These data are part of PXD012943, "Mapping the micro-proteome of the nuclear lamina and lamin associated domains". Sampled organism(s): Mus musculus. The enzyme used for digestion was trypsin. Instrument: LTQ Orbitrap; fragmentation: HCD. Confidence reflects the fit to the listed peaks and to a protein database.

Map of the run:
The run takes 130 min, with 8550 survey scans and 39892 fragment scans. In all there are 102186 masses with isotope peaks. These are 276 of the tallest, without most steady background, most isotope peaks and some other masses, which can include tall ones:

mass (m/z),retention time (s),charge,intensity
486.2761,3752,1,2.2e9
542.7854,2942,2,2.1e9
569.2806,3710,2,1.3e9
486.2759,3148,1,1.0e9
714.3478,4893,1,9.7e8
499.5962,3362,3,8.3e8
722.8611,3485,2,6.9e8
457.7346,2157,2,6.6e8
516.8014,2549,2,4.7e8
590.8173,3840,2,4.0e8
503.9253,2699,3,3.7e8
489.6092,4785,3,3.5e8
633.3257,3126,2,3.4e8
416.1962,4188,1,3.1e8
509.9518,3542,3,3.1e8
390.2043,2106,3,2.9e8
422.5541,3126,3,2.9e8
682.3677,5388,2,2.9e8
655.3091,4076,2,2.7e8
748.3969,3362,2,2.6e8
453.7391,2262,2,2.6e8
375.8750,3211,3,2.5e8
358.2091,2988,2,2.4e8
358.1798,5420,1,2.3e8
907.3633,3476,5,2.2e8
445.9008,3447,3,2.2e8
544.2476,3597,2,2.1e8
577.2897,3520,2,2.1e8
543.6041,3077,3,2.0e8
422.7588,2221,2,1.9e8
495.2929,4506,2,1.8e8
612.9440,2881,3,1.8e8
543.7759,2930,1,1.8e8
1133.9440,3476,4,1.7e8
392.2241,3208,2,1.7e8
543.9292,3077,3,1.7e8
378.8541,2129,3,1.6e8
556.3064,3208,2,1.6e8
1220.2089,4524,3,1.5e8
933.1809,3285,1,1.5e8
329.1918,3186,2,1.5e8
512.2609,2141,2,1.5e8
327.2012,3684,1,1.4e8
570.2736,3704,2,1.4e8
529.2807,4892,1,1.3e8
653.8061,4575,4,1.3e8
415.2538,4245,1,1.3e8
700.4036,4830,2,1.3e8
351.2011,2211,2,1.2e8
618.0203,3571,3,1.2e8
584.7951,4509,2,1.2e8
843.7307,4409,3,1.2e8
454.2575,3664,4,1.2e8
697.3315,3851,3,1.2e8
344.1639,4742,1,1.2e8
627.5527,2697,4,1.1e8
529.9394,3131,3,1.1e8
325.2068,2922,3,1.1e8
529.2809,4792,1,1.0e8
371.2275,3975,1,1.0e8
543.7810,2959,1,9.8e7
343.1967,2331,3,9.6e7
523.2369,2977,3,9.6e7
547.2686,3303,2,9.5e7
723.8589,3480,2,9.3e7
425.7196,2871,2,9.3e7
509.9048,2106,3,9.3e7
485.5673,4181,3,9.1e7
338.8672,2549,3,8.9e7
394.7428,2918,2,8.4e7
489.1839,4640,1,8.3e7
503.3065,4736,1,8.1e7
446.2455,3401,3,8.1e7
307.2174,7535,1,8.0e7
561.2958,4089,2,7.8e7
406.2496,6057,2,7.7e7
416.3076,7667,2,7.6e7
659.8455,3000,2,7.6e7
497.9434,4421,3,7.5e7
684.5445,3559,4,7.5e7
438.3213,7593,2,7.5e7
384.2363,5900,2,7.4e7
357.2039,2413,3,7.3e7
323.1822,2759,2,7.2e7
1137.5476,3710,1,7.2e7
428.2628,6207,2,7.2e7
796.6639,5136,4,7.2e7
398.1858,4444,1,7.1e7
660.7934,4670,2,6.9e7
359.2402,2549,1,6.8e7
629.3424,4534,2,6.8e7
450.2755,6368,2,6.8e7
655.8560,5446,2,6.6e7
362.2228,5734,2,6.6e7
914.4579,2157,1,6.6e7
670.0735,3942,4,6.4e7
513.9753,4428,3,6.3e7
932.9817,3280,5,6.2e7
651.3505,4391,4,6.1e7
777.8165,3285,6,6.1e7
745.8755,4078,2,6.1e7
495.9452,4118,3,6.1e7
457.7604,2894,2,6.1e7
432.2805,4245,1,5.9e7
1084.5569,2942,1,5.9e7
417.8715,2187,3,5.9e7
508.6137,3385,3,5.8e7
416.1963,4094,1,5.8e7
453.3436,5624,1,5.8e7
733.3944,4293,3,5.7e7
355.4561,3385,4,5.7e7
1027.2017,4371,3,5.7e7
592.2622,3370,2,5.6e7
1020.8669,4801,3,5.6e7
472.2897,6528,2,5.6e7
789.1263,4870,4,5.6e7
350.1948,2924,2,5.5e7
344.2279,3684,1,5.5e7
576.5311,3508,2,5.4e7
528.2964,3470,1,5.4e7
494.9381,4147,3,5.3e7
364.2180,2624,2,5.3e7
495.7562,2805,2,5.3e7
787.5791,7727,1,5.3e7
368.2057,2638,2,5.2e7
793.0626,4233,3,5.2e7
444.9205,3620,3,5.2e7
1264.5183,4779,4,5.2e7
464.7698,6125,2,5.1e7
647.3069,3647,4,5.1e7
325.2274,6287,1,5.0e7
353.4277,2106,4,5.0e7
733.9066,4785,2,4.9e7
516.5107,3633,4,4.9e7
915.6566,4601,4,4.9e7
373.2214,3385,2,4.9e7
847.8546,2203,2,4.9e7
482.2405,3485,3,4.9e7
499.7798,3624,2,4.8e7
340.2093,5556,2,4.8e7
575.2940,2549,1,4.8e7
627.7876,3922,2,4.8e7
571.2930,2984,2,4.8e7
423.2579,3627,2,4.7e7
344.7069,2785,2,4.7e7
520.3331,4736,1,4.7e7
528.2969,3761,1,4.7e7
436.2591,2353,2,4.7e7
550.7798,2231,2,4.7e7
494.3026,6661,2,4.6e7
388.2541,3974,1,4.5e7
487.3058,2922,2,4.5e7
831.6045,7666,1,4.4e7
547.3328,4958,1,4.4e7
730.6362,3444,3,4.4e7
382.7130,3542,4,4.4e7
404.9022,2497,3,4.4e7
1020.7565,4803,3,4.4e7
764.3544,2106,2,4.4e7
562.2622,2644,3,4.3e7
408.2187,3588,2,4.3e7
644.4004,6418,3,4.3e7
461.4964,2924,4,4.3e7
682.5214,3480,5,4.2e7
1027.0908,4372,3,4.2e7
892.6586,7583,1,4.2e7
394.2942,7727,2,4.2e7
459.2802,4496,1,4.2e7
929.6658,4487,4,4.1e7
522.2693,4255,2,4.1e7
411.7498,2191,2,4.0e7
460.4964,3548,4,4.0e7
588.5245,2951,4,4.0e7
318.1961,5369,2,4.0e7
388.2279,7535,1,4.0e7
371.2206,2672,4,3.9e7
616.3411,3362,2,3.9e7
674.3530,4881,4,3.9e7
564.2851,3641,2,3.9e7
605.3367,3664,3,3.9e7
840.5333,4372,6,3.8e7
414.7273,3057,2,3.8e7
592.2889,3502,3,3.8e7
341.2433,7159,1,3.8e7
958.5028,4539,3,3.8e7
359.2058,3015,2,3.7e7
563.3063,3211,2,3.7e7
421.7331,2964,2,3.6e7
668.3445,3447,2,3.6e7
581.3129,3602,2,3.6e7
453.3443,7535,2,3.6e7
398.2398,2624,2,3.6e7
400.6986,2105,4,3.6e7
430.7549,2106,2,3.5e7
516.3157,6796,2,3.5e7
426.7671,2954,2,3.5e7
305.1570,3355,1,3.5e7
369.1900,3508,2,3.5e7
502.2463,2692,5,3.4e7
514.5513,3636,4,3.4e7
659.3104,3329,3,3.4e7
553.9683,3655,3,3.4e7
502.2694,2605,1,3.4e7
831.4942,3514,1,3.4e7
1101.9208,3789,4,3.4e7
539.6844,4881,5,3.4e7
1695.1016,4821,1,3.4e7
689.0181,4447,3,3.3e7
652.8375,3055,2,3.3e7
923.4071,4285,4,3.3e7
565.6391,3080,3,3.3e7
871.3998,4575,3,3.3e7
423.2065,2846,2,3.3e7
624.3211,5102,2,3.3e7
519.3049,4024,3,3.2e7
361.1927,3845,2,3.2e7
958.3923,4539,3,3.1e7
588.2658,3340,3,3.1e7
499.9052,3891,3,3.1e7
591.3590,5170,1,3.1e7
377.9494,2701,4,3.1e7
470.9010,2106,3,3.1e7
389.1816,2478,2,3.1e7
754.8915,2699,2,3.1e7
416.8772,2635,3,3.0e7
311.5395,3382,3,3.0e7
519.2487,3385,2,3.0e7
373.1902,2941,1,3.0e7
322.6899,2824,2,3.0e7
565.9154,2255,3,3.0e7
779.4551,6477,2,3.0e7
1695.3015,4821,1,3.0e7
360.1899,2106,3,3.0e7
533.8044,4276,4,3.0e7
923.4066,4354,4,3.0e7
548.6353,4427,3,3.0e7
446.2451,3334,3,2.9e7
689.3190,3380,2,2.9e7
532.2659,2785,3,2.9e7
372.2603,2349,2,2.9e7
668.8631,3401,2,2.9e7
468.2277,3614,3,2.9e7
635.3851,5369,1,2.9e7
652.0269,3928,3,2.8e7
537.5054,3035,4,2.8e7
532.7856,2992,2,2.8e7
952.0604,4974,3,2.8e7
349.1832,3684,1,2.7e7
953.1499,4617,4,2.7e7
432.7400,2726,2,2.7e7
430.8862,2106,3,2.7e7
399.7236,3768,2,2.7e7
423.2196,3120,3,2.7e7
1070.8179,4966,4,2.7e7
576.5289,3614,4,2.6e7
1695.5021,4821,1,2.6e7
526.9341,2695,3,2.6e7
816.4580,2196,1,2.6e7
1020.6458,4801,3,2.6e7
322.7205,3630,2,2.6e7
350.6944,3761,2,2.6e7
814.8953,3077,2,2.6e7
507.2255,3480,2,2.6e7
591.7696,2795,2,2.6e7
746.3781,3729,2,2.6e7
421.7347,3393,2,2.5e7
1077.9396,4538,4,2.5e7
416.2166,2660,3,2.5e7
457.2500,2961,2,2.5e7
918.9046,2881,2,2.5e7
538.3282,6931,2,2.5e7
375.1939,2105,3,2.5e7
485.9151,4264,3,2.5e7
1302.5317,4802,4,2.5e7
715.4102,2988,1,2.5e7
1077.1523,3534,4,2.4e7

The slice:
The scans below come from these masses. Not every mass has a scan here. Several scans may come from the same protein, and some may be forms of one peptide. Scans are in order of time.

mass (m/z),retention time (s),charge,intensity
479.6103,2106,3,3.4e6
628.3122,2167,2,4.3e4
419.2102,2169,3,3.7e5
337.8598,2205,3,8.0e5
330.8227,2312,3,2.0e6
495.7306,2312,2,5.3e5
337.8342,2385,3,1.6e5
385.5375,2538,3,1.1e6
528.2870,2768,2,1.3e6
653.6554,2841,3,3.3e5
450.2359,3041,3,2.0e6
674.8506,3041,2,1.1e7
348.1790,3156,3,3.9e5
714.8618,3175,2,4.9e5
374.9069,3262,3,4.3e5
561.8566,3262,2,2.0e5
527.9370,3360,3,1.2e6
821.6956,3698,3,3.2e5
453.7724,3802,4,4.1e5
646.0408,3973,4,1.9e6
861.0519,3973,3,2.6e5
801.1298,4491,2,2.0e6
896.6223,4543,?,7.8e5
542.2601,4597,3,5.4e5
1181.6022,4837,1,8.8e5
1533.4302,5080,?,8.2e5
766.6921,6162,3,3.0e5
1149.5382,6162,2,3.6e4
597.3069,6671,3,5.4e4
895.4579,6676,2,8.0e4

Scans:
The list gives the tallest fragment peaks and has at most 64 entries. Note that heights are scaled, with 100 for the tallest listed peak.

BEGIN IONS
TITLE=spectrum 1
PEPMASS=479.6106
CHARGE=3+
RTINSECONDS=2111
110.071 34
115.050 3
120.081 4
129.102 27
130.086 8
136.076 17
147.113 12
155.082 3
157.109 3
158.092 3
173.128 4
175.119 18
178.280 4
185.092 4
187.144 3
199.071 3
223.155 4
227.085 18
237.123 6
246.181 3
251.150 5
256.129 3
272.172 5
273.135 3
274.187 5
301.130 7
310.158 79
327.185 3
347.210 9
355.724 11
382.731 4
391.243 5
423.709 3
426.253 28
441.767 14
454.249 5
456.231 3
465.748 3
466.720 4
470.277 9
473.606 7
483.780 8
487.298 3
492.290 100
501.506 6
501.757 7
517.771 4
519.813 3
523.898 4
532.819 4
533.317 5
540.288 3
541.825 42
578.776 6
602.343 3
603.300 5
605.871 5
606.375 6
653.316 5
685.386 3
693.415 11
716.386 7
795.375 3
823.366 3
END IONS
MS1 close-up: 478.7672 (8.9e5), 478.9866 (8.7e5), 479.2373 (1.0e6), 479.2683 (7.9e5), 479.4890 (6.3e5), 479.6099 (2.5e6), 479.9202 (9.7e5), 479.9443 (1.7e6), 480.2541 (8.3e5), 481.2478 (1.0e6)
Putative peptide: K(bio)VTTAPGRKPR (confidence 90%)
Peak assignments: y_1 (175.12), y_2 (272.17), y_6 2+ (355.72), y_7 2+ (391.24), y_8 2+ (441.77), y_9 2+ (492.29), y_10 2+ (541.83), b_2 (454.25), y_1-H2O (157.11), y_1-NH3 (158.09), y_6-NH3 (693.42), y_6-NH3 2+ (347.21), y_7-NH3 2+ (382.73), y_9-NH3 2+ (483.78), y_10-H2O 2+ (532.82), y_10-NH3 2+ (533.32), a_1 (327.19), a_2 (426.25), precursor-H2O 3+ (473.61), PG internal (155.08)

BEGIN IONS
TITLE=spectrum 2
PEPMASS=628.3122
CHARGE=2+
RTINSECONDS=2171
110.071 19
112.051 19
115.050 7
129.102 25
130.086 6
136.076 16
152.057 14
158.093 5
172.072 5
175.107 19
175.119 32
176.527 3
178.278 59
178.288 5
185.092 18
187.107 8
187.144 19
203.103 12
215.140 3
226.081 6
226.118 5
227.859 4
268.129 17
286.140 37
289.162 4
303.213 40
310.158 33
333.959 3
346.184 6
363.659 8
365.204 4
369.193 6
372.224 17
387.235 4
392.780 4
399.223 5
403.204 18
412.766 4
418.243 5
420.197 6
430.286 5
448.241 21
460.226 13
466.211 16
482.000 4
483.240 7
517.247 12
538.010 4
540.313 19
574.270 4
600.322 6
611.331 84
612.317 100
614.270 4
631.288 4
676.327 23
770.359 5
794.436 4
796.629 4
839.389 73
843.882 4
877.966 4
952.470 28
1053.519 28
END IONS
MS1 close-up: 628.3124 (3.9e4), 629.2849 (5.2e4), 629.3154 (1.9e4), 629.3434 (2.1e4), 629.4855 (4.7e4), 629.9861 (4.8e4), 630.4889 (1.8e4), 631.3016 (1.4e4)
Putative peptide: TTTIYEEDKR (confidence 99%)
Peak assignments: y_1 (175.12), y_2 (303.21), y_3 (418.24), y_5 (676.33), y_6 (839.39), y_6 2+ (420.20), y_7 (952.47), y_8 (1053.52), b_2 (203.10), y_1-NH3 (158.09), b_2-H2O (185.09), b_3-H2O (286.14), b_4-H2O (399.22), a_2 (175.11), imm(Y) (136.08)

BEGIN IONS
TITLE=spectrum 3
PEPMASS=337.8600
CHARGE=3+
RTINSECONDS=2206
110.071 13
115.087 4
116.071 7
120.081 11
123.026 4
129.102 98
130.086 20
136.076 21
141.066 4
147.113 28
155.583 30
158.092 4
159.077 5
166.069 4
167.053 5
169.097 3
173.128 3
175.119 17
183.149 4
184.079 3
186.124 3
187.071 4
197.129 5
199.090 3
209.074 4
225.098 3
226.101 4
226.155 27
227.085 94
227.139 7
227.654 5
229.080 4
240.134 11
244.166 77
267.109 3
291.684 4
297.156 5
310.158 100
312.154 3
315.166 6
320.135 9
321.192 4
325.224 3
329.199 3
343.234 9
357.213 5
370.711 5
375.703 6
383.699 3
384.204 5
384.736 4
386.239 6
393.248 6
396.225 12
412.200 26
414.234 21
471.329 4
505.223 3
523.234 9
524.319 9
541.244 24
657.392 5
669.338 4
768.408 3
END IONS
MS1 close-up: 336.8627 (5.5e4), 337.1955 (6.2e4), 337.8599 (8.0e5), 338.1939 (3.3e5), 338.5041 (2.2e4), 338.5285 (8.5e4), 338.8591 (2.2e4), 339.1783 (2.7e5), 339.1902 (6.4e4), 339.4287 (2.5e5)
Putative peptide: K(bio)GEKVPK (confidence 90%)
Peak assignments: y_1 (147.11), y_2 (244.17), y_3 (343.23), y_4 (471.33), y_6 (657.39), y_6 2+ (329.20), b_2 (412.20), b_3 (541.24), b_4 (669.34), b_5 (768.41), y_1-H2O (129.10), y_1-NH3 (130.09), y_2-H2O (226.16), y_2-NH3 (227.14), y_3-H2O (325.22), y_4-NH3 2+ (227.65), y_5-H2O 2+ (291.68), b_3-H2O (523.23), b_5-H2O 2+ (375.70), a_2 (384.20), GEK-H2O internal (297.16), GEK internal (315.17), EKV internal (357.21), GEKV internal (414.23)

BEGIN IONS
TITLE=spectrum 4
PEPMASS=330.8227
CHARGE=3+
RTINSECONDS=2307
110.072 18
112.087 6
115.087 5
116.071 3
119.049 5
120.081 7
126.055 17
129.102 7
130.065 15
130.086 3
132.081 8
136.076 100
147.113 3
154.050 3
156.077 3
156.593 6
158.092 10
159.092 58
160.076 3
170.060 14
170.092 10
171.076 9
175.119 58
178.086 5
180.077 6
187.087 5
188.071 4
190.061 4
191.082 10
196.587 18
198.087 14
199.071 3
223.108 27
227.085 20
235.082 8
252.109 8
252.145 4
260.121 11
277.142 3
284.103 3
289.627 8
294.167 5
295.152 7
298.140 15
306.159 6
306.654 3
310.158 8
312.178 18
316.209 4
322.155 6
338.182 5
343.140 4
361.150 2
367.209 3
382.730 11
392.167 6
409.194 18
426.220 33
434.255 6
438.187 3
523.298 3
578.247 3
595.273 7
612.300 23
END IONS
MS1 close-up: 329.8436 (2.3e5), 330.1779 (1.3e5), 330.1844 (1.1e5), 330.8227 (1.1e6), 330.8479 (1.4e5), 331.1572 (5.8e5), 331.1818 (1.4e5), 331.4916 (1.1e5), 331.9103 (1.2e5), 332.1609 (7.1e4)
Putative peptide: QSYWNHR (confidence 99%)
Peak assignments: y_1 (175.12), y_2 (312.18), y_2 2+ (156.59), y_3 (426.22), y_4 (612.30), y_4 2+ (306.65), y_1-NH3 (158.09), y_2-H2O (294.17), y_2-NH3 (295.15), y_3-NH3 (409.19), y_4-NH3 (595.27), y_4-NH3 2+ (298.14), b_2-H2O (198.09), b_2-NH3 (199.07), b_3-H2O (361.15), NH internal (252.11), WNH internal (438.19), imm(H) (110.07), imm(R-NH3) (112.09), imm(Y) (136.08), imm(W) (159.09)

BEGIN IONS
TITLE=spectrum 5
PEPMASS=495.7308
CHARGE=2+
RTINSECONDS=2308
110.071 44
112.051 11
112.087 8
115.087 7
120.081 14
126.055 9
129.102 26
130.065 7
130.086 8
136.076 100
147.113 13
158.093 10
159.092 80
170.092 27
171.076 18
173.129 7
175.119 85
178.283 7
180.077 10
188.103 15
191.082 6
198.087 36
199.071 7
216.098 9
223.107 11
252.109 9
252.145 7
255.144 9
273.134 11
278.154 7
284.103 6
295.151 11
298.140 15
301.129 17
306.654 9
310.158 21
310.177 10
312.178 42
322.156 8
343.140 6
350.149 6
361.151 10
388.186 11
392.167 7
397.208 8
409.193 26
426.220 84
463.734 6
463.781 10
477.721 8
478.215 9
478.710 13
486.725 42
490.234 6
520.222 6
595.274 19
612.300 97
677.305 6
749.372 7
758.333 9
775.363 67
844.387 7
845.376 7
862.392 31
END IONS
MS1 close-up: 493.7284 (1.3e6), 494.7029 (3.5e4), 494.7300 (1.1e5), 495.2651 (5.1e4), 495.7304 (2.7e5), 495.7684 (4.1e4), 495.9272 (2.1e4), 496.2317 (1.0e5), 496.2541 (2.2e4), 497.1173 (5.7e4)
The same neutral mass as scan 4, at another charge and at about the same time. Recurring here: scan 4's y_1, y_2, y_3, y_4 and y_4 2+.
Putative peptide: QSYWNHR (confidence 99%)
Peak assignments: y_1 (175.12), y_2 (312.18), y_3 (426.22), y_4 (612.30), y_4 2+ (306.65), y_5 (775.36), y_5 2+ (388.19), y_6 (862.39), b_2 (216.10), y_1-NH3 (158.09), y_2-NH3 (295.15), y_3-NH3 (409.19), y_4-NH3 (595.27), y_4-NH3 2+ (298.14), y_5-NH3 (758.33), y_6-H2O (844.39), y_6-NH3 (845.38), b_2-H2O (198.09), b_2-NH3 (199.07), b_3-H2O (361.15), a_2 (188.10), precursor-H2O 2+ (486.73), NH internal (252.11), WN-CO internal (273.13), WN internal (301.13), YW-CO internal (322.16), YW internal (350.15), imm(H) (110.07), imm(R-NH3) (112.09), imm(Y) (136.08), imm(W) (159.09)

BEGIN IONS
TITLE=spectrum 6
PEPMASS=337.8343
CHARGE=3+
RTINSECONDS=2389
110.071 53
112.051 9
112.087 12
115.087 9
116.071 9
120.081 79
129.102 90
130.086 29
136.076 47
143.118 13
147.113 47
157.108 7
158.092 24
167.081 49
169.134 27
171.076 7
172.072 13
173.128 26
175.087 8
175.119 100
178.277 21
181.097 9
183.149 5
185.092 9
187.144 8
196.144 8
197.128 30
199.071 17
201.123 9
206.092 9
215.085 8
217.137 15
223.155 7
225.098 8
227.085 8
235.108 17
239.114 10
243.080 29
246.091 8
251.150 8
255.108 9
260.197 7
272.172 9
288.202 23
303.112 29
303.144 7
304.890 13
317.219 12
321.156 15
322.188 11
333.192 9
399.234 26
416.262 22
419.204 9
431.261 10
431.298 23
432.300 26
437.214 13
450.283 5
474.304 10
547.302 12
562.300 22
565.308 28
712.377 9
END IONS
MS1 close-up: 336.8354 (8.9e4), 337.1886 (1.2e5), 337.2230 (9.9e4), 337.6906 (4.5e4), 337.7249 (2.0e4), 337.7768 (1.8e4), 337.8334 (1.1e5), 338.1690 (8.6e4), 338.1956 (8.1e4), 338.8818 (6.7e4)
Putative peptide: unidentified

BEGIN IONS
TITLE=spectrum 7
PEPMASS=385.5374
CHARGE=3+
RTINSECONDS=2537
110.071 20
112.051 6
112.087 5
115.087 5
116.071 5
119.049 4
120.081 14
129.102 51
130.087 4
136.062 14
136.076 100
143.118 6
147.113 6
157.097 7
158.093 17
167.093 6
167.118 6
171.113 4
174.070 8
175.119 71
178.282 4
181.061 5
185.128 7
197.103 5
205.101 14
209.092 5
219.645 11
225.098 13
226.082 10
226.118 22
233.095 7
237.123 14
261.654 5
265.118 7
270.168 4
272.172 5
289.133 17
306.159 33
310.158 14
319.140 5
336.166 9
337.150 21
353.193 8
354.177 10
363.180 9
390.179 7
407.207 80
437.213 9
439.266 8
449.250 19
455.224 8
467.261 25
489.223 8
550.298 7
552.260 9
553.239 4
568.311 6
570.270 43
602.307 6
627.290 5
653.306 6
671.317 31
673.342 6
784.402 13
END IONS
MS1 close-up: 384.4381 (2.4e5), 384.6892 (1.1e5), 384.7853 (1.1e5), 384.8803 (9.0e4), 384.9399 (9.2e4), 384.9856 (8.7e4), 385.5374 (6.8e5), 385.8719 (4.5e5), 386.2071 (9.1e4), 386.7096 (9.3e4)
Putative peptide: QNKLTYTMR (confidence 99%)
Peak assignments: y_1 (175.12), y_2 (306.16), y_3 (407.21), y_4 (570.27), y_5 (671.32), y_5 2+ (336.17), y_6 (784.40), y_1-NH3 (158.09), y_2-NH3 (289.13), y_3-NH3 (390.18), y_4-H2O (552.26), y_4-NH3 (553.24), y_5-H2O (653.31), b_2-H2O (225.10), b_2-NH3 (226.08), b_3-H2O (353.19), b_3-NH3 (354.18), b_4-NH3 (467.26), b_5-NH3 (568.31), TM-CO internal (205.10), TM internal (233.10), TY-CO internal (237.12), TY internal (265.12), imm(R-NH3) (112.09), imm(Y) (136.08)

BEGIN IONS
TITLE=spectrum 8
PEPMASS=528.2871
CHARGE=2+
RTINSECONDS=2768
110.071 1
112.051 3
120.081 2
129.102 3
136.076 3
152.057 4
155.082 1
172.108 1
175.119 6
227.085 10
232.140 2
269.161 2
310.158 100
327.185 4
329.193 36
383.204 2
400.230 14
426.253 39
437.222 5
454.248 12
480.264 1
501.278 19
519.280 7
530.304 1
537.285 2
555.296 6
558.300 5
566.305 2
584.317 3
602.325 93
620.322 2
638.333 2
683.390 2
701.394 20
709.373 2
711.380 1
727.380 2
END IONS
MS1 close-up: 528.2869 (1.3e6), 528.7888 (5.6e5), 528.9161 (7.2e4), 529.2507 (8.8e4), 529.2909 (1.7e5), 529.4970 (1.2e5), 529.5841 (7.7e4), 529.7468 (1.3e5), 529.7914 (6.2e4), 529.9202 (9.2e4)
Putative peptide: K(bio)VTTAPGR (confidence 90%)
Peak assignments: y_1 (175.12), y_2 (232.14), y_3 (329.19), y_4 (400.23), y_5 (501.28), y_6 (602.33), y_7 (701.39), b_2 (454.25), b_3 (555.30), b_5 (727.38), y_4-NH3 (383.20), y_6-H2O (584.32), y_7-H2O (683.39), b_2-NH3 (437.22), b_3-H2O (537.29), b_4-H2O (638.33), b_5-H2O (709.37), a_1 (327.19), a_2 (426.25), precursor-H2O 2+ (519.28), PG internal (155.08)

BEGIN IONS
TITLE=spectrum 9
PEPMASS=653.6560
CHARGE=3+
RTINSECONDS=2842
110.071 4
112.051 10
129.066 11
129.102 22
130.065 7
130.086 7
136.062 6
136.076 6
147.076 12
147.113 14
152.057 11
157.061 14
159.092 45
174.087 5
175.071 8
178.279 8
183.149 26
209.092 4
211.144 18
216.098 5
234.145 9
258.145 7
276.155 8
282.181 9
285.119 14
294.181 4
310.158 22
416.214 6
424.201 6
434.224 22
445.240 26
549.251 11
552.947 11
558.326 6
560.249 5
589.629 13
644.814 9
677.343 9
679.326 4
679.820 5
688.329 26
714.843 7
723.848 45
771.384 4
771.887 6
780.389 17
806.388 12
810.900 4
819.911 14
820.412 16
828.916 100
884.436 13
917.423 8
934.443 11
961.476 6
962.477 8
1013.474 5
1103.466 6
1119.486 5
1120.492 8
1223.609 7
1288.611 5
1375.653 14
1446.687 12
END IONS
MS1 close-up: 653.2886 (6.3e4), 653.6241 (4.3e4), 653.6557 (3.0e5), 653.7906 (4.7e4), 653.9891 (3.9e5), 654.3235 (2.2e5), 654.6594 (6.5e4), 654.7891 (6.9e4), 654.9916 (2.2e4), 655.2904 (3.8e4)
Putative peptide: SSQPLASK(bio)QEKDGTEK (confidence 90%)
Peak assignments: y_1 (147.11), y_2 (276.16), y_4 (434.22), y_5 (549.25), y_6 (677.34), y_7 (806.39), y_8 (934.44), y_9 (1288.61), y_9 2+ (644.81), y_10 (1375.65), y_10 2+ (688.33), y_11 (1446.69), y_11 2+ (723.85), y_12 2+ (780.39), y_13 2+ (828.92), y_13 3+ (552.95), b_2 (175.07), y_1-H2O (129.10), y_1-NH3 (130.09), y_2-H2O (258.15), y_4-H2O (416.21), y_8-NH3 (917.42), y_10-H2O 2+ (679.33), y_10-NH3 2+ (679.82), y_11-H2O 2+ (714.84), y_12-H2O 2+ (771.38), y_13-H2O 2+ (819.91), y_14-NH3 2+ (884.44), b_2-H2O (157.06), b_3-H2O (285.12), a_2 (147.08), PL-CO internal (183.15), PL internal (211.14), SQ internal (216.10), PLA internal (282.18), y_12-H2O 2+ 13C (771.89), y_13-H2O 2+ 13C (820.41)

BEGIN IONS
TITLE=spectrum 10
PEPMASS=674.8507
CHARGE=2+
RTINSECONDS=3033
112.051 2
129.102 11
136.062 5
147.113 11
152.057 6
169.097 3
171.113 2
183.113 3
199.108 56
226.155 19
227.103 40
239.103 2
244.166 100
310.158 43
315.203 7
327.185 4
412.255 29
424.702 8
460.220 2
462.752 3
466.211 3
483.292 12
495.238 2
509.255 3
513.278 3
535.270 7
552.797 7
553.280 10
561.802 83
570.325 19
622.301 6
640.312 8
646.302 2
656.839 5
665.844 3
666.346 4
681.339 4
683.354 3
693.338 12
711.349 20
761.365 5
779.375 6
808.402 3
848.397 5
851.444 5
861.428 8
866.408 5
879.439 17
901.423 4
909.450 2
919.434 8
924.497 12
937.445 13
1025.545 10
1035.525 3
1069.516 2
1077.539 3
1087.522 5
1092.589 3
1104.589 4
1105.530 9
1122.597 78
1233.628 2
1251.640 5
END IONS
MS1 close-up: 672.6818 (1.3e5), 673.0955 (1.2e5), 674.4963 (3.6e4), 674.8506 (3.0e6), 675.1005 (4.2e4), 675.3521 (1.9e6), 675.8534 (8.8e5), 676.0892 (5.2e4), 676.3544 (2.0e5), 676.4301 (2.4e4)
Putative peptide: PEPTK(bio)SAPAPK (confidence 90%)
Peak assignments: y_1 (147.11), y_2 (244.17), y_3 (315.20), y_4 (412.26), y_5 (483.29), y_6 (570.33), y_7 (924.50), y_7 2+ (462.75), y_8 (1025.55), y_8 2+ (513.28), y_9 (1122.60), y_9 2+ (561.80), y_10 (1251.64), b_2 (227.10), b_5 (779.38), b_6 (866.41), b_7 (937.45), b_9 (1105.53), y_1-H2O (129.10), y_2-H2O (226.16), y_9-H2O (1104.59), y_9-H2O 2+ (552.80), y_10-H2O (1233.63), b_5-H2O (761.37), b_6-H2O (848.40), b_6-H2O 2+ (424.70), b_7-H2O (919.43), b_7-H2O 2+ (460.22), b_9-H2O (1087.52), a_2 (199.11), a_7 (909.45), a_9 (1077.54), precursor-H2O 2+ (665.84), AP internal (169.10), PTK(bio)-H2O internal (535.27), PTK(bio) internal (553.28), PTK(bio)S internal (640.31), PTK(bio)SA internal (711.35), PTK(bio)SAP internal (808.40), precursor-H2O 2+ 13C (666.35)

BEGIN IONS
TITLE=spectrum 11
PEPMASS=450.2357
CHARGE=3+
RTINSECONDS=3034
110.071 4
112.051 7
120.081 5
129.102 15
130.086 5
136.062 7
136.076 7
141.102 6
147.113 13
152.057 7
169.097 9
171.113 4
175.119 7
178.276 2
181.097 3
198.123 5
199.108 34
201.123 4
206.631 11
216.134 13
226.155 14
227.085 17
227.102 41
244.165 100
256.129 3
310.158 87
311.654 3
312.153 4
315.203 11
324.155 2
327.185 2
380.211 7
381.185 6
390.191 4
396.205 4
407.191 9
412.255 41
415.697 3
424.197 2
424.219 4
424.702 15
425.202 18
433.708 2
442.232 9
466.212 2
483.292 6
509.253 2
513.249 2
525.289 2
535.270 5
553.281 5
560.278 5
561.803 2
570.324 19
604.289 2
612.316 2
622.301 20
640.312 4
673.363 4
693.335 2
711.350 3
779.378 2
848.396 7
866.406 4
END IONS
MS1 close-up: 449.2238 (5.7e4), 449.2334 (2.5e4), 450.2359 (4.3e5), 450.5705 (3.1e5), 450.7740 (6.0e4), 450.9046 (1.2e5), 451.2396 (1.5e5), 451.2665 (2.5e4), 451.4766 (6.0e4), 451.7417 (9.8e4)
The same neutral mass as scan 10, in a different charge state and at about the same time. The peaks in common include scan 10's b_6, y_1, y_2, y_3, y_4, y_5, y_6 and y_9 2+.
Putative peptide: PEPTK(bio)SAPAPK (confidence 90%)
Peak assignments: y_1 (147.11), y_2 (244.17), y_3 (315.20), y_4 (412.26), y_4 2+ (206.63), y_5 (483.29), y_6 (570.32), y_9 2+ (561.80), b_2 (227.10), b_3 (324.16), b_4 (425.20), b_5 (779.38), b_5 2+ (390.19), b_6 (866.41), b_6 2+ (433.71), y_1-H2O (129.10), y_1-NH3 (130.09), y_2-H2O (226.16), b_4-H2O (407.19), b_5-H2O 2+ (381.19), b_6-H2O (848.40), b_6-H2O 2+ (424.70), a_2 (199.11), AP-CO internal (141.10), AP internal (169.10), SAP internal (256.13), K(bio)SA internal (513.25), PTK(bio)-H2O internal (535.27), PTK(bio) internal (553.28), PTK(bio)S internal (640.31), PTK(bio)SA internal (711.35)

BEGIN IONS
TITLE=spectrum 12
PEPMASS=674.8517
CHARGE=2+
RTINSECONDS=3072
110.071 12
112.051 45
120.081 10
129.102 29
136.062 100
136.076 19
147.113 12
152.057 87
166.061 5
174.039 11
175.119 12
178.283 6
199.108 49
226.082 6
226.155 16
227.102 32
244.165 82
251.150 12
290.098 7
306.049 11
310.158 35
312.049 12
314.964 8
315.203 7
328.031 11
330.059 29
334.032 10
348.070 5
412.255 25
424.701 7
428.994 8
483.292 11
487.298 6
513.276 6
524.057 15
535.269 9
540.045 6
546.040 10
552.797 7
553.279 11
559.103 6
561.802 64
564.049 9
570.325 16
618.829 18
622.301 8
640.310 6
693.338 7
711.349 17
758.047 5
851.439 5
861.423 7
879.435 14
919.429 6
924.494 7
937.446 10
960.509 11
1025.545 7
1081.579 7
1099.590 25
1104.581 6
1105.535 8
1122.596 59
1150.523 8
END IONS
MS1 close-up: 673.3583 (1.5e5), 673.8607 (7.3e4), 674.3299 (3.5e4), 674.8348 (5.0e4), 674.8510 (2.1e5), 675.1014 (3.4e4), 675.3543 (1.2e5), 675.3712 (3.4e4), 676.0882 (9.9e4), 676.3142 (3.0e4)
The same precursor as scan 10. Shared peaks include scan 10's y_4, y_5, y_6, y_7, y_8, y_8 2+, y_9 and y_9 2+.
Putative peptide: PEPTK(bio)SAPAPK (confidence 90%)
Peak assignments: y_1 (147.11), y_2 (244.17), y_3 (315.20), y_4 (412.26), y_5 (483.29), y_6 (570.33), y_7 (924.49), y_8 (1025.55), y_8 2+ (513.28), y_9 (1122.60), y_9 2+ (561.80), b_2 (227.10), b_7 (937.45), b_9 (1105.54), y_1-H2O (129.10), y_2-H2O (226.16), y_9-H2O (1104.58), y_9-H2O 2+ (552.80), b_6-H2O 2+ (424.70), b_7-H2O (919.43), a_2 (199.11), PTK(bio)-H2O internal (535.27), PTK(bio) internal (553.28), PTK(bio)S internal (640.31), PTK(bio)SA internal (711.35)

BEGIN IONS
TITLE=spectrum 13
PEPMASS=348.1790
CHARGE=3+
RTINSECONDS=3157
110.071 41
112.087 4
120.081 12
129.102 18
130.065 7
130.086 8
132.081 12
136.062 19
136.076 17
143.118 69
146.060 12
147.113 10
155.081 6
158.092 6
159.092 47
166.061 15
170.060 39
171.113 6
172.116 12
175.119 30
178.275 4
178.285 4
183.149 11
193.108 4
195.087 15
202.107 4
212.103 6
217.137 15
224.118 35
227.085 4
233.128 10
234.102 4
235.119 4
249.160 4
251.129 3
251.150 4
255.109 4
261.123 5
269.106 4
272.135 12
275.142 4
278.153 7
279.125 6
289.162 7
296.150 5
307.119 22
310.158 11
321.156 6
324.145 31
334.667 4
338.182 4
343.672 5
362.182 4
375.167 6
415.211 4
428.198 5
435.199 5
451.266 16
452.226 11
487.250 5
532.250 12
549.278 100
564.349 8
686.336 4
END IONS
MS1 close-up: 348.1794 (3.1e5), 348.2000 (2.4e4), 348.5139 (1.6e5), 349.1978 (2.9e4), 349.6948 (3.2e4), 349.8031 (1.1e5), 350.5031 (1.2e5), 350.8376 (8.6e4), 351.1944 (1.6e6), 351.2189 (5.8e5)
Putative peptide: GLWHPYNR (confidence 99%)
Peak assignments: y_1 (175.12), y_2 (289.16), y_3 (452.23), y_4 (549.28), y_4 2+ (275.14), y_5 (686.34), y_5 2+ (343.67), b_2 (171.11), y_1-NH3 (158.09), y_2-NH3 (272.14), y_3-NH3 (435.20), y_4-NH3 (532.25), y_6-NH3 2+ (428.20), a_2 (143.12), PY-CO internal (233.13), HP internal (235.12), PY internal (261.12), WH-CO internal (296.15), WH internal (324.15), PYN internal (375.17), imm(H) (110.07), imm(R-NH3) (112.09), imm(Y) (136.08), imm(W) (159.09)

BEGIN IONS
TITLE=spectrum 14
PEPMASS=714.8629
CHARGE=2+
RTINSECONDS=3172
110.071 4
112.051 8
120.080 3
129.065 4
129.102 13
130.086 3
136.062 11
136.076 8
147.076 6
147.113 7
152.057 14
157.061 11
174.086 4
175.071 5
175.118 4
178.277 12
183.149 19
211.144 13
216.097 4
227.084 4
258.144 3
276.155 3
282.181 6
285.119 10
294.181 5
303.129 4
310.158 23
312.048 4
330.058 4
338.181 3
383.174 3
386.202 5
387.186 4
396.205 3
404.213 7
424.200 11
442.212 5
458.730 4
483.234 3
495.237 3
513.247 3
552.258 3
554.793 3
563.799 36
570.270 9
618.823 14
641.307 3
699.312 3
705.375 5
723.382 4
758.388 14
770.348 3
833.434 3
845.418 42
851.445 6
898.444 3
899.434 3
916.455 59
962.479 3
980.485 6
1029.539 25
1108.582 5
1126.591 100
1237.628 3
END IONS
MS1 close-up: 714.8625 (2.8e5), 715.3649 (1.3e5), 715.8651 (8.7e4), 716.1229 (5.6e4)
Compared with scan 9, the neutral mass is about 530.23 Da lighter. Shared peaks include scan 9's b_2, y_1 and y_2. Shifted by that mass, divided by the ion's charge: scan 9's y_8 to 404.21 (y_3 here), y_9 to 758.39 (y_4 here), y_10 to 845.42 (y_5 here), y_11 to 916.46 (y_6 here), y_11 2+ to 458.73 (y_6 2+ here).
Putative peptide: SSQPLASK(bio)QEK (confidence 90%)
Peak assignments: y_1 (147.11), y_2 (276.16), y_3 (404.21), y_4 (758.39), y_5 (845.42), y_6 (916.46), y_6 2+ (458.73), y_7 (1029.54), y_8 (1126.59), y_8 2+ (563.80), b_2 (175.07), b_3 (303.13), y_1-H2O (129.10), y_1-NH3 (130.09), y_2-H2O (258.14), y_3-H2O (386.20), y_3-NH3 (387.19), y_6-H2O (898.44), y_6-NH3 (899.43), y_8-H2O (1108.58), y_8-H2O 2+ (554.79), y_9-NH3 (1237.63), y_9-H2O 2+ (618.82), b_2-H2O (157.06), b_3-H2O (285.12), a_2 (147.08), PL-CO internal (183.15), PL internal (211.14), SQ internal (216.10), PLA internal (282.18), SK(bio)-H2O internal (424.20), SK(bio) internal (442.21), K(bio)Q internal (483.23), ASK(bio)-H2O internal (495.24), ASK(bio) internal (513.25), SK(bio)Q-H2O internal (552.26), SK(bio)Q internal (570.27), ASK(bio)Q internal (641.31), SK(bio)QE internal (699.31), PLASK(bio) internal (723.38), PLASK(bio)Q internal (851.45)

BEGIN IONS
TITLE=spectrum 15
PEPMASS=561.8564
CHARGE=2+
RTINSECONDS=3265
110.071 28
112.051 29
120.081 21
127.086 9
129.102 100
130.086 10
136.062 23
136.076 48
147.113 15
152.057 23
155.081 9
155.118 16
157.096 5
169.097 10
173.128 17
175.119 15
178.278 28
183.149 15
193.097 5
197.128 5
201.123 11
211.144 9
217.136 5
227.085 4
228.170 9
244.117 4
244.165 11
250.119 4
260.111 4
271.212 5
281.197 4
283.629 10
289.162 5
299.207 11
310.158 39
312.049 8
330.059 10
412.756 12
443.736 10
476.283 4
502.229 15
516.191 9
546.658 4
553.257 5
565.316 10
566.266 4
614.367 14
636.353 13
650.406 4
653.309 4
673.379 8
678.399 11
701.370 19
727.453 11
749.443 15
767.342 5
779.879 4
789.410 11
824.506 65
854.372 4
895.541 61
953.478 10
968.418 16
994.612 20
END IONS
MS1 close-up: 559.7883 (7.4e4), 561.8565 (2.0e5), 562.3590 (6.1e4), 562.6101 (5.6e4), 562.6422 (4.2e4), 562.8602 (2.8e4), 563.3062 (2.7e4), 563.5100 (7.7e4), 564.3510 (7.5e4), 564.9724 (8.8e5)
Putative peptide: KVAPLK(bio)IK (confidence 90%)
Peak assignments: y_1 (147.11), y_3 (614.37), y_4 (727.45), y_5 (824.51), y_5 2+ (412.76), y_6 (895.54), y_7 (994.61), b_2 (228.17), b_3 (299.21), y_1-H2O (129.10), y_1-NH3 (130.09), b_2-NH3 (211.14), b_3-H2O (281.20), a_3 (271.21), PLK(bio) internal (565.32), APLK(bio) internal (636.35), PLK(bio)I internal (678.40)

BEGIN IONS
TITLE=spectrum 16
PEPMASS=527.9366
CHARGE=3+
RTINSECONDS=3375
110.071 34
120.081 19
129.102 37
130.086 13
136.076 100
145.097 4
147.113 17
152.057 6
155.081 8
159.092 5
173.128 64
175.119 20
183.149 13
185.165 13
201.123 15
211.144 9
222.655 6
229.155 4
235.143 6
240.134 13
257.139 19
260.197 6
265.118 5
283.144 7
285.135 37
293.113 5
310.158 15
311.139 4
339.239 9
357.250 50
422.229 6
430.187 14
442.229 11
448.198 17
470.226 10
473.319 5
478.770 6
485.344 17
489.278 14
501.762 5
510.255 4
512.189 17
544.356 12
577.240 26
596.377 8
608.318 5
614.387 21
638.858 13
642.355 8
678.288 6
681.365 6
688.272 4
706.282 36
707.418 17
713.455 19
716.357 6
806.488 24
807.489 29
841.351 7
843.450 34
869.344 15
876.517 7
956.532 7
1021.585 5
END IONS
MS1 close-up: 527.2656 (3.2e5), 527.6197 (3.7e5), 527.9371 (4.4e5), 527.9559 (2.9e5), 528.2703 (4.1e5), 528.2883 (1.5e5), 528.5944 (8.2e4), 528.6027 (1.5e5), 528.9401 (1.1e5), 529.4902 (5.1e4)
Putative peptide: HFYEEYVEKPLK (confidence 99%)
Peak assignments: y_1 (147.11), y_2 (260.20), y_3 (357.25), y_4 (485.34), y_5 (614.39), y_6 (713.46), y_7 (876.52), b_2 (285.14), b_3 (448.20), b_4 (577.24), b_5 (706.28), b_6 (869.34), y_1-H2O (129.10), y_1-NH3 (130.09), y_3-H2O (339.24), y_5-H2O (596.38), b_3-H2O (430.19), b_5-H2O (688.27), a_2 (257.14), a_5 (678.29), a_6 (841.35), PL-CO internal (183.15), PL internal (211.14), YE-CO internal (265.12), FY-CO internal (283.14), YE internal (293.11), FY internal (311.14), imm(H) (110.07), imm(F) (120.08), imm(Y) (136.08)

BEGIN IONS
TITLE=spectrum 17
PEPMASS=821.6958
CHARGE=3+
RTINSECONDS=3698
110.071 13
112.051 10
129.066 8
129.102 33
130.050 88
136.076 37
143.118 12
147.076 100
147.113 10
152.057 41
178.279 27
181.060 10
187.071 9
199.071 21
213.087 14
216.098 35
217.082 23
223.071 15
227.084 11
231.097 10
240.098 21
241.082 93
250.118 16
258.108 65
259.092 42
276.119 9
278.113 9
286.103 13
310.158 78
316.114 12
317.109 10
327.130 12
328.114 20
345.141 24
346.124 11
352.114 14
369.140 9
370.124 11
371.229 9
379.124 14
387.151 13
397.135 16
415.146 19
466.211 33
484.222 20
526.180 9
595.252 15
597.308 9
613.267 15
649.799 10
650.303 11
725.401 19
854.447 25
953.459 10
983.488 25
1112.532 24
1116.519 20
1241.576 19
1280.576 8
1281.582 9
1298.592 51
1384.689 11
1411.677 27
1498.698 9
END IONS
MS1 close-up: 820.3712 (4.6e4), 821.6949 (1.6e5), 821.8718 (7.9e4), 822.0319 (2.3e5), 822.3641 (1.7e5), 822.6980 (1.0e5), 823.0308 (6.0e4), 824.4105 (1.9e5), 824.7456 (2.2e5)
Putative peptide: KLEK(bio)EEEEGISQESSEEEQ (confidence 75%); or K(bio)LEKEEEEGISQESSEEEQ (confidence 15%)
Positional isomers that this scan does not fully resolve.
Peak assignments for the first candidate: y_1 (147.08), y_2 (276.12), b_3 (371.23), b_4 (725.40), b_5 (854.45), b_6 (983.49), b_7 (1112.53), b_8 (1241.58), b_9 (1298.59), b_9 2+ (649.80), b_10 (1411.68), b_11 (1498.70), y_1-H2O (129.07), y_1-NH3 (130.05), y_2-H2O (258.11), y_2-NH3 (259.09), y_3-H2O (387.15), b_9-H2O (1280.58), EEG internal (316.11), SQE-H2O internal (327.13), SEE-H2O internal (328.11), SQE internal (345.14), SEE internal (346.12), EK(bio)E-H2O internal (595.25), LEK(bio) internal (597.31), EK(bio)E internal (613.27), b_9 2+ 13C (650.30), b_9-H2O 13C (1281.58)

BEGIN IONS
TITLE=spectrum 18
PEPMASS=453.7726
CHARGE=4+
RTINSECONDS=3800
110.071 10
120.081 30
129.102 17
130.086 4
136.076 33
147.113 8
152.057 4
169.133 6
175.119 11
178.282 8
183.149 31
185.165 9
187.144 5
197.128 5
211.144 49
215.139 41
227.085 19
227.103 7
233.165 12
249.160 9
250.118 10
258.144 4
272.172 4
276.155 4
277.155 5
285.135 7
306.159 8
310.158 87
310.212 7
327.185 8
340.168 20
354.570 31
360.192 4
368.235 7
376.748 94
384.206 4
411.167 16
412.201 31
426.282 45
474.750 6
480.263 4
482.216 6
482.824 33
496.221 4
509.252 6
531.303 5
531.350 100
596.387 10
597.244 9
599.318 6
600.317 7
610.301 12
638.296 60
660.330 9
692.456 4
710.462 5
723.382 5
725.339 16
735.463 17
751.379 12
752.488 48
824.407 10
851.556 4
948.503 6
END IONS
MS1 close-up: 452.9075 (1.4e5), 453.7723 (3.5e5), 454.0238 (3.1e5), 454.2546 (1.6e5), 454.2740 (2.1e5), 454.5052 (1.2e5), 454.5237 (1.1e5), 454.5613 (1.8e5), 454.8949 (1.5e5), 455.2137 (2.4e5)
Putative peptide: K(bio)GPELPLVPVKRPR (confidence 40%)
Peak assignments: y_1 (175.12), y_2 (272.17), y_6 (752.49), y_6 2+ (376.75), y_7 (851.56), y_7 2+ (426.28), y_8 2+ (482.82), y_9 2+ (531.35), y_9 3+ (354.57), b_2 (412.20), b_3 (509.25), b_4 (638.30), b_5 (751.38), y_6-NH3 (735.46), y_6-NH3 2+ (368.24), a_1 (327.19), a_2 (384.21), a_4 (610.30), a_5 (723.38), VP-CO internal (169.13), LP-CO internal (183.15), VP internal (197.13), LP internal (211.14), PE internal (227.10), PLV internal (310.21)

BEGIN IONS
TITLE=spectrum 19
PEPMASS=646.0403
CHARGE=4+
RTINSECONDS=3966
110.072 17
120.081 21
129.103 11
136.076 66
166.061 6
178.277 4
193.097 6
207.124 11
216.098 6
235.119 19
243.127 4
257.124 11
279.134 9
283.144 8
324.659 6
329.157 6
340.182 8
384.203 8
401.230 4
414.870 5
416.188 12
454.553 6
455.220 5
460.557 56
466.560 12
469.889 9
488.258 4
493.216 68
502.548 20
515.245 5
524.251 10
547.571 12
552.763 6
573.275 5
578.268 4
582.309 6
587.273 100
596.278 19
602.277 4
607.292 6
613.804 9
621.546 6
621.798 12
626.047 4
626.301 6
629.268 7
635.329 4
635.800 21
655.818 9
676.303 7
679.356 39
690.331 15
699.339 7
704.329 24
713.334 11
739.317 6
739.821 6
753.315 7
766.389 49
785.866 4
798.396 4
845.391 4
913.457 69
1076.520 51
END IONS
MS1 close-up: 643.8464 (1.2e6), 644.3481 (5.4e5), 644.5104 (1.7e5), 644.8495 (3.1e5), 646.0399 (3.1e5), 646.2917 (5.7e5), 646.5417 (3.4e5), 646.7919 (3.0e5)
Putative peptide: GRDSPYQSRGS(ph)PHYFSPFRPY (confidence 95%)
Peak assignments: y_2 (279.13), y_4 (582.31), y_5 (679.36), y_5 2+ (340.18), y_6 (766.39), y_7 (913.46), y_8 (1076.52), y_9 2+ (607.29), y_10 2+ (655.82), y_11 2+ (739.32), y_11 3+ (493.22), b_3 (329.16), b_4 (416.19), b_5 2+ (257.12), b_6 (676.30), b_9 2+ (524.25), b_10 2+ (552.76), b_13 2+ (753.32), b_13 3+ (502.55), y_4-NH3 2+ (283.14), y_11-H3PO4 2+ (690.33), b_9-H2O 2+ (515.25), b_11-H3PO4 2+ (587.27), b_12-H3PO4 2+ (635.80), b_13-H3PO4 2+ (704.33), b_14-H3PO4 2+ (785.87), precursor-H3PO4 4+ (621.55), PH-CO internal (207.12), QS internal (216.10), PH internal (235.12), PFR internal (401.23), SPFR internal (488.26), imm(H) (110.07), imm(F) (120.08), imm(Y) (136.08), precursor-H3PO4 4+ 13C (621.80), y_11 2+ 13C (739.82)

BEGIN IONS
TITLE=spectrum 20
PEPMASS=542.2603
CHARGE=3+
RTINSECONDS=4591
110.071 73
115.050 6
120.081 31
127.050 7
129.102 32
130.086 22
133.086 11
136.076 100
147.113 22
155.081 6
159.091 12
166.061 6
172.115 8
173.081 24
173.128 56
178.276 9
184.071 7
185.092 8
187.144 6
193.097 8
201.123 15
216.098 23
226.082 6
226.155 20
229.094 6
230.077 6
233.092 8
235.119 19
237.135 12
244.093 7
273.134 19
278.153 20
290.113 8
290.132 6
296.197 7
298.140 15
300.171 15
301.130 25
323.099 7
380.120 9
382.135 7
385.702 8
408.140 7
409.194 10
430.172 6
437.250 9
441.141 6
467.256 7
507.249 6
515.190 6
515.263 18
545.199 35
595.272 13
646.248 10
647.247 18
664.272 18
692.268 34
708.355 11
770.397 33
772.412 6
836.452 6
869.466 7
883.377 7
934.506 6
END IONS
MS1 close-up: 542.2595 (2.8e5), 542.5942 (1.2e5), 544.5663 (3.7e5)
Putative peptide: HYEDFPKLWMMK (confidence 99%)
Peak assignments: y_1 (147.11), y_2 (278.15), y_3 (409.19), y_4 (595.27), y_4 2+ (298.14), y_5 (708.36), y_6 (836.45), y_7 2+ (467.26), b_2 (301.13), b_3 (430.17), b_4 (545.20), b_5 (692.27), y_1-H2O (129.10), y_1-NH3 (130.09), a_2 (273.13), a_5 (664.27), PK internal (226.16), LW internal (300.17), YED internal (408.14), imm(H) (110.07), imm(F) (120.08), imm(Y) (136.08), imm(W) (159.09)

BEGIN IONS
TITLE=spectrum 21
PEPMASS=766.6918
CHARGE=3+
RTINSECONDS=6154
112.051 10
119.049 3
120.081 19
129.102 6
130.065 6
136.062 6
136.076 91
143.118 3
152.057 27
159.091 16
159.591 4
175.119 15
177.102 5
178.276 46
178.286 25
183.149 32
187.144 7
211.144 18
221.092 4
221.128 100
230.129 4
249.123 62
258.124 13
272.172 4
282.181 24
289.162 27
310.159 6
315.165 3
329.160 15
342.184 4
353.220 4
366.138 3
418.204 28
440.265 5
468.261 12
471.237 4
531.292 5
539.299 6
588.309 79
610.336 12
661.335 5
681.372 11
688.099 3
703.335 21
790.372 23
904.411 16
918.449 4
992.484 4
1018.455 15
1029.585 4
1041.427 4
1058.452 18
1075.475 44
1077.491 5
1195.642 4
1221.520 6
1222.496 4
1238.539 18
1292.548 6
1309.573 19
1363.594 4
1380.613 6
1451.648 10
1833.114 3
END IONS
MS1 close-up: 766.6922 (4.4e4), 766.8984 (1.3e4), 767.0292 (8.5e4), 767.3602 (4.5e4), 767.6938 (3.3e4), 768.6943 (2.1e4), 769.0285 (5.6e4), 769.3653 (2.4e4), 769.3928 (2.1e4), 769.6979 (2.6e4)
Putative peptide: TFMPIAWAAAYGNNSDGIENR (confidence 99%)
Peak assignments: y_1 (175.12), y_2 (289.16), y_3 (418.20), y_4 (531.29), y_5 (588.31), y_6 (703.34), y_7 (790.37), y_8 (904.41), y_9 (1018.46), y_10 (1075.48), y_11 (1238.54), y_12 (1309.57), y_13 (1380.61), y_14 (1451.65), b_2 (249.12), b_6 (661.34), b_8 (918.45), y_10-NH3 (1058.45), y_11-NH3 (1221.52), y_12-NH3 (1292.55), y_13-NH3 (1363.59), a_2 (221.13), PI-CO internal (183.15), PI internal (211.14), YG internal (221.09), AW-CO internal (230.13), AW internal (258.12), PIA internal (282.18), AWA internal (329.16), MPI internal (342.18), PIAW internal (468.26), PIAWA internal (539.30), PIAWAA internal (610.34), imm(F) (120.08), imm(Y) (136.08), imm(W) (159.09)

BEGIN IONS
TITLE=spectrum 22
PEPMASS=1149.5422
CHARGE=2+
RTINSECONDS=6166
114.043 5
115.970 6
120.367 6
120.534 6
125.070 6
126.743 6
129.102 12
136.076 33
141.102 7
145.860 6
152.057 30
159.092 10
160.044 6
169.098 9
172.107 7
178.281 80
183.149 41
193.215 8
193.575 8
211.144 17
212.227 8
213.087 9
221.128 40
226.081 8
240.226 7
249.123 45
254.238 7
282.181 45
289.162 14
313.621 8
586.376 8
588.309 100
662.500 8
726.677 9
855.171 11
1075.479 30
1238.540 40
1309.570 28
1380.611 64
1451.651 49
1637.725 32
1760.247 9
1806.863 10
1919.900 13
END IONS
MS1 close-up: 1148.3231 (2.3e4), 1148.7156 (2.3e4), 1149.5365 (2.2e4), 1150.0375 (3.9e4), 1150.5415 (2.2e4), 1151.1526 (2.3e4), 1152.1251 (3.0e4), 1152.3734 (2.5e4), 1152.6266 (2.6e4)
The same neutral mass as scan 21, at another charge and at about the same time. Recurring here: that scan's b_2, y_2, y_5, y_10, y_11, y_12, y_13 and y_14.
Putative peptide: TFMPIAWAAAYGNNSDGIENR (confidence 90%)
Peak assignments: y_2 (289.16), y_5 (588.31), y_10 (1075.48), y_11 (1238.54), y_12 (1309.57), y_13 (1380.61), y_14 (1451.65), y_15 (1637.73), b_2 (249.12), a_2 (221.13), PI-CO internal (183.15), PI internal (211.14), PIA internal (282.18), imm(Y) (136.08), imm(W) (159.09)

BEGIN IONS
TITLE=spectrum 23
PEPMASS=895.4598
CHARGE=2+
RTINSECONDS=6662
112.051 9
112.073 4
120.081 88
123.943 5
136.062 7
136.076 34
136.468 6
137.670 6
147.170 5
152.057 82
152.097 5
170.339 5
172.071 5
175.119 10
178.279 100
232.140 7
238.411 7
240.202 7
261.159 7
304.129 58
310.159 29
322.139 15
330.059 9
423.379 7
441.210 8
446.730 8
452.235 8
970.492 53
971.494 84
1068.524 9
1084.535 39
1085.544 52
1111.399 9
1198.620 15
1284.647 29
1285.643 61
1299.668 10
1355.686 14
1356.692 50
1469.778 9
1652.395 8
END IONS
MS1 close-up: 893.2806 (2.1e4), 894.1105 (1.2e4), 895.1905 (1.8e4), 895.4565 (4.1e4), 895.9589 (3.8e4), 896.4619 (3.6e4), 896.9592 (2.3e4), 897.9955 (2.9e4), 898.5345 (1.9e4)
Putative peptide: SSFLASLNPK(bio)TWGR (confidence 85%)
Peak assignments: y_1 (175.12), y_2 (232.14), y_6 (970.49), y_7 (1084.54), y_9 (1284.65), y_10 (1355.69), b_3 (322.14), b_3-H2O (304.13), imm(F) (120.08), y_7 13C (1085.54)

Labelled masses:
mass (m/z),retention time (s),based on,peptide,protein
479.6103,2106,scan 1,K(bio)VTTAPGRKPR,Hmga1
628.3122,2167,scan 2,TTTIYEEDKR,Kif23
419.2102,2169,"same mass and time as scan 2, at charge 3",TTTIYEEDKR,Kif23
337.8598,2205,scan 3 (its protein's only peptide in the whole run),K(bio)GEKVPK,Hmgn2 (rests on one peptide)
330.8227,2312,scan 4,QSYWNHR,Chd4
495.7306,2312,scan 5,QSYWNHR,Chd4
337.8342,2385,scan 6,unlabelled,-
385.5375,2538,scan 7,QNKLTYTMR,Snrnp40
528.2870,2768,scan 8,K(bio)VTTAPGR,Hmga1
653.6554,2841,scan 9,SSQPLASK(bio)QEKDGTEK,Hmga1
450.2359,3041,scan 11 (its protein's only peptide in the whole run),PEPTK(bio)SAPAPK,H2bc14 (rests on one peptide)
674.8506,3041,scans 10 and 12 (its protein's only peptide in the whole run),PEPTK(bio)SAPAPK,H2bc14 (rests on one peptide)
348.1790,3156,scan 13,GLWHPYNR,Trip12
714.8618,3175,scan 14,SSQPLASK(bio)QEK,Hmga1
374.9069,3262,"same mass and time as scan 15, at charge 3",KVAPLK(bio)IK,Chd4
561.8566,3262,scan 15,KVAPLK(bio)IK,Chd4
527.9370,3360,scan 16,HFYEEYVEKPLK,Brd7
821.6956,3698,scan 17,KLEK(bio)EEEEGISQESSEEEQ (site uncertain),Hmga1
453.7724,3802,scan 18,K(bio)GPELPLVPVKRPR (only a guess),"Snrnp40, if the peptide is right"
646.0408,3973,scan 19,GRDSPYQSRGS(ph)PHYFSPFRPY,Srsf9
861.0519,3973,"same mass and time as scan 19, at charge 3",GRDSPYQSRGS(ph)PHYFSPFRPY,Srsf9
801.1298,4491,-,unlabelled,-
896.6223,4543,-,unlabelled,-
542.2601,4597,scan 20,HYEDFPKLWMMK,Prpf6
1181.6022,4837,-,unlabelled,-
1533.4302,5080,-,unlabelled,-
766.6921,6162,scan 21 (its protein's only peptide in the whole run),TFMPIAWAAAYGNNSDGIENR,Zfx (rests on one peptide)
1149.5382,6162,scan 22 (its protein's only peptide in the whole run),TFMPIAWAAAYGNNSDGIENR,Zfx (rests on one peptide)
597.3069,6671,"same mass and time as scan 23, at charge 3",SSFLASLNPK(bio)TWGR,Trip12
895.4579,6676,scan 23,SSFLASLNPK(bio)TWGR,Trip12

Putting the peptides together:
- Scans 1, 8, 9, 14 and 17: 5 peptides of High mobility group protein HMG-I/HMG-Y (Hmga1, P17095). These scans cover residues 8-23, 74-84 and 89-107 of its 107 residues.
- Scans 4, 5 and 15: 2 peptides of Chromodomain-helicase-DNA-binding protein 4 (Chd4, Q6PDQ2). These scans cover residues 283-290 and 662-668 of its 1915 residues.
- Scans 13 and 23: 2 peptides of E3 ubiquitin-protein ligase TRIP12 (Trip12, G5E870). These scans cover residues 776-783 and 1072-1085 of its 2025 residues.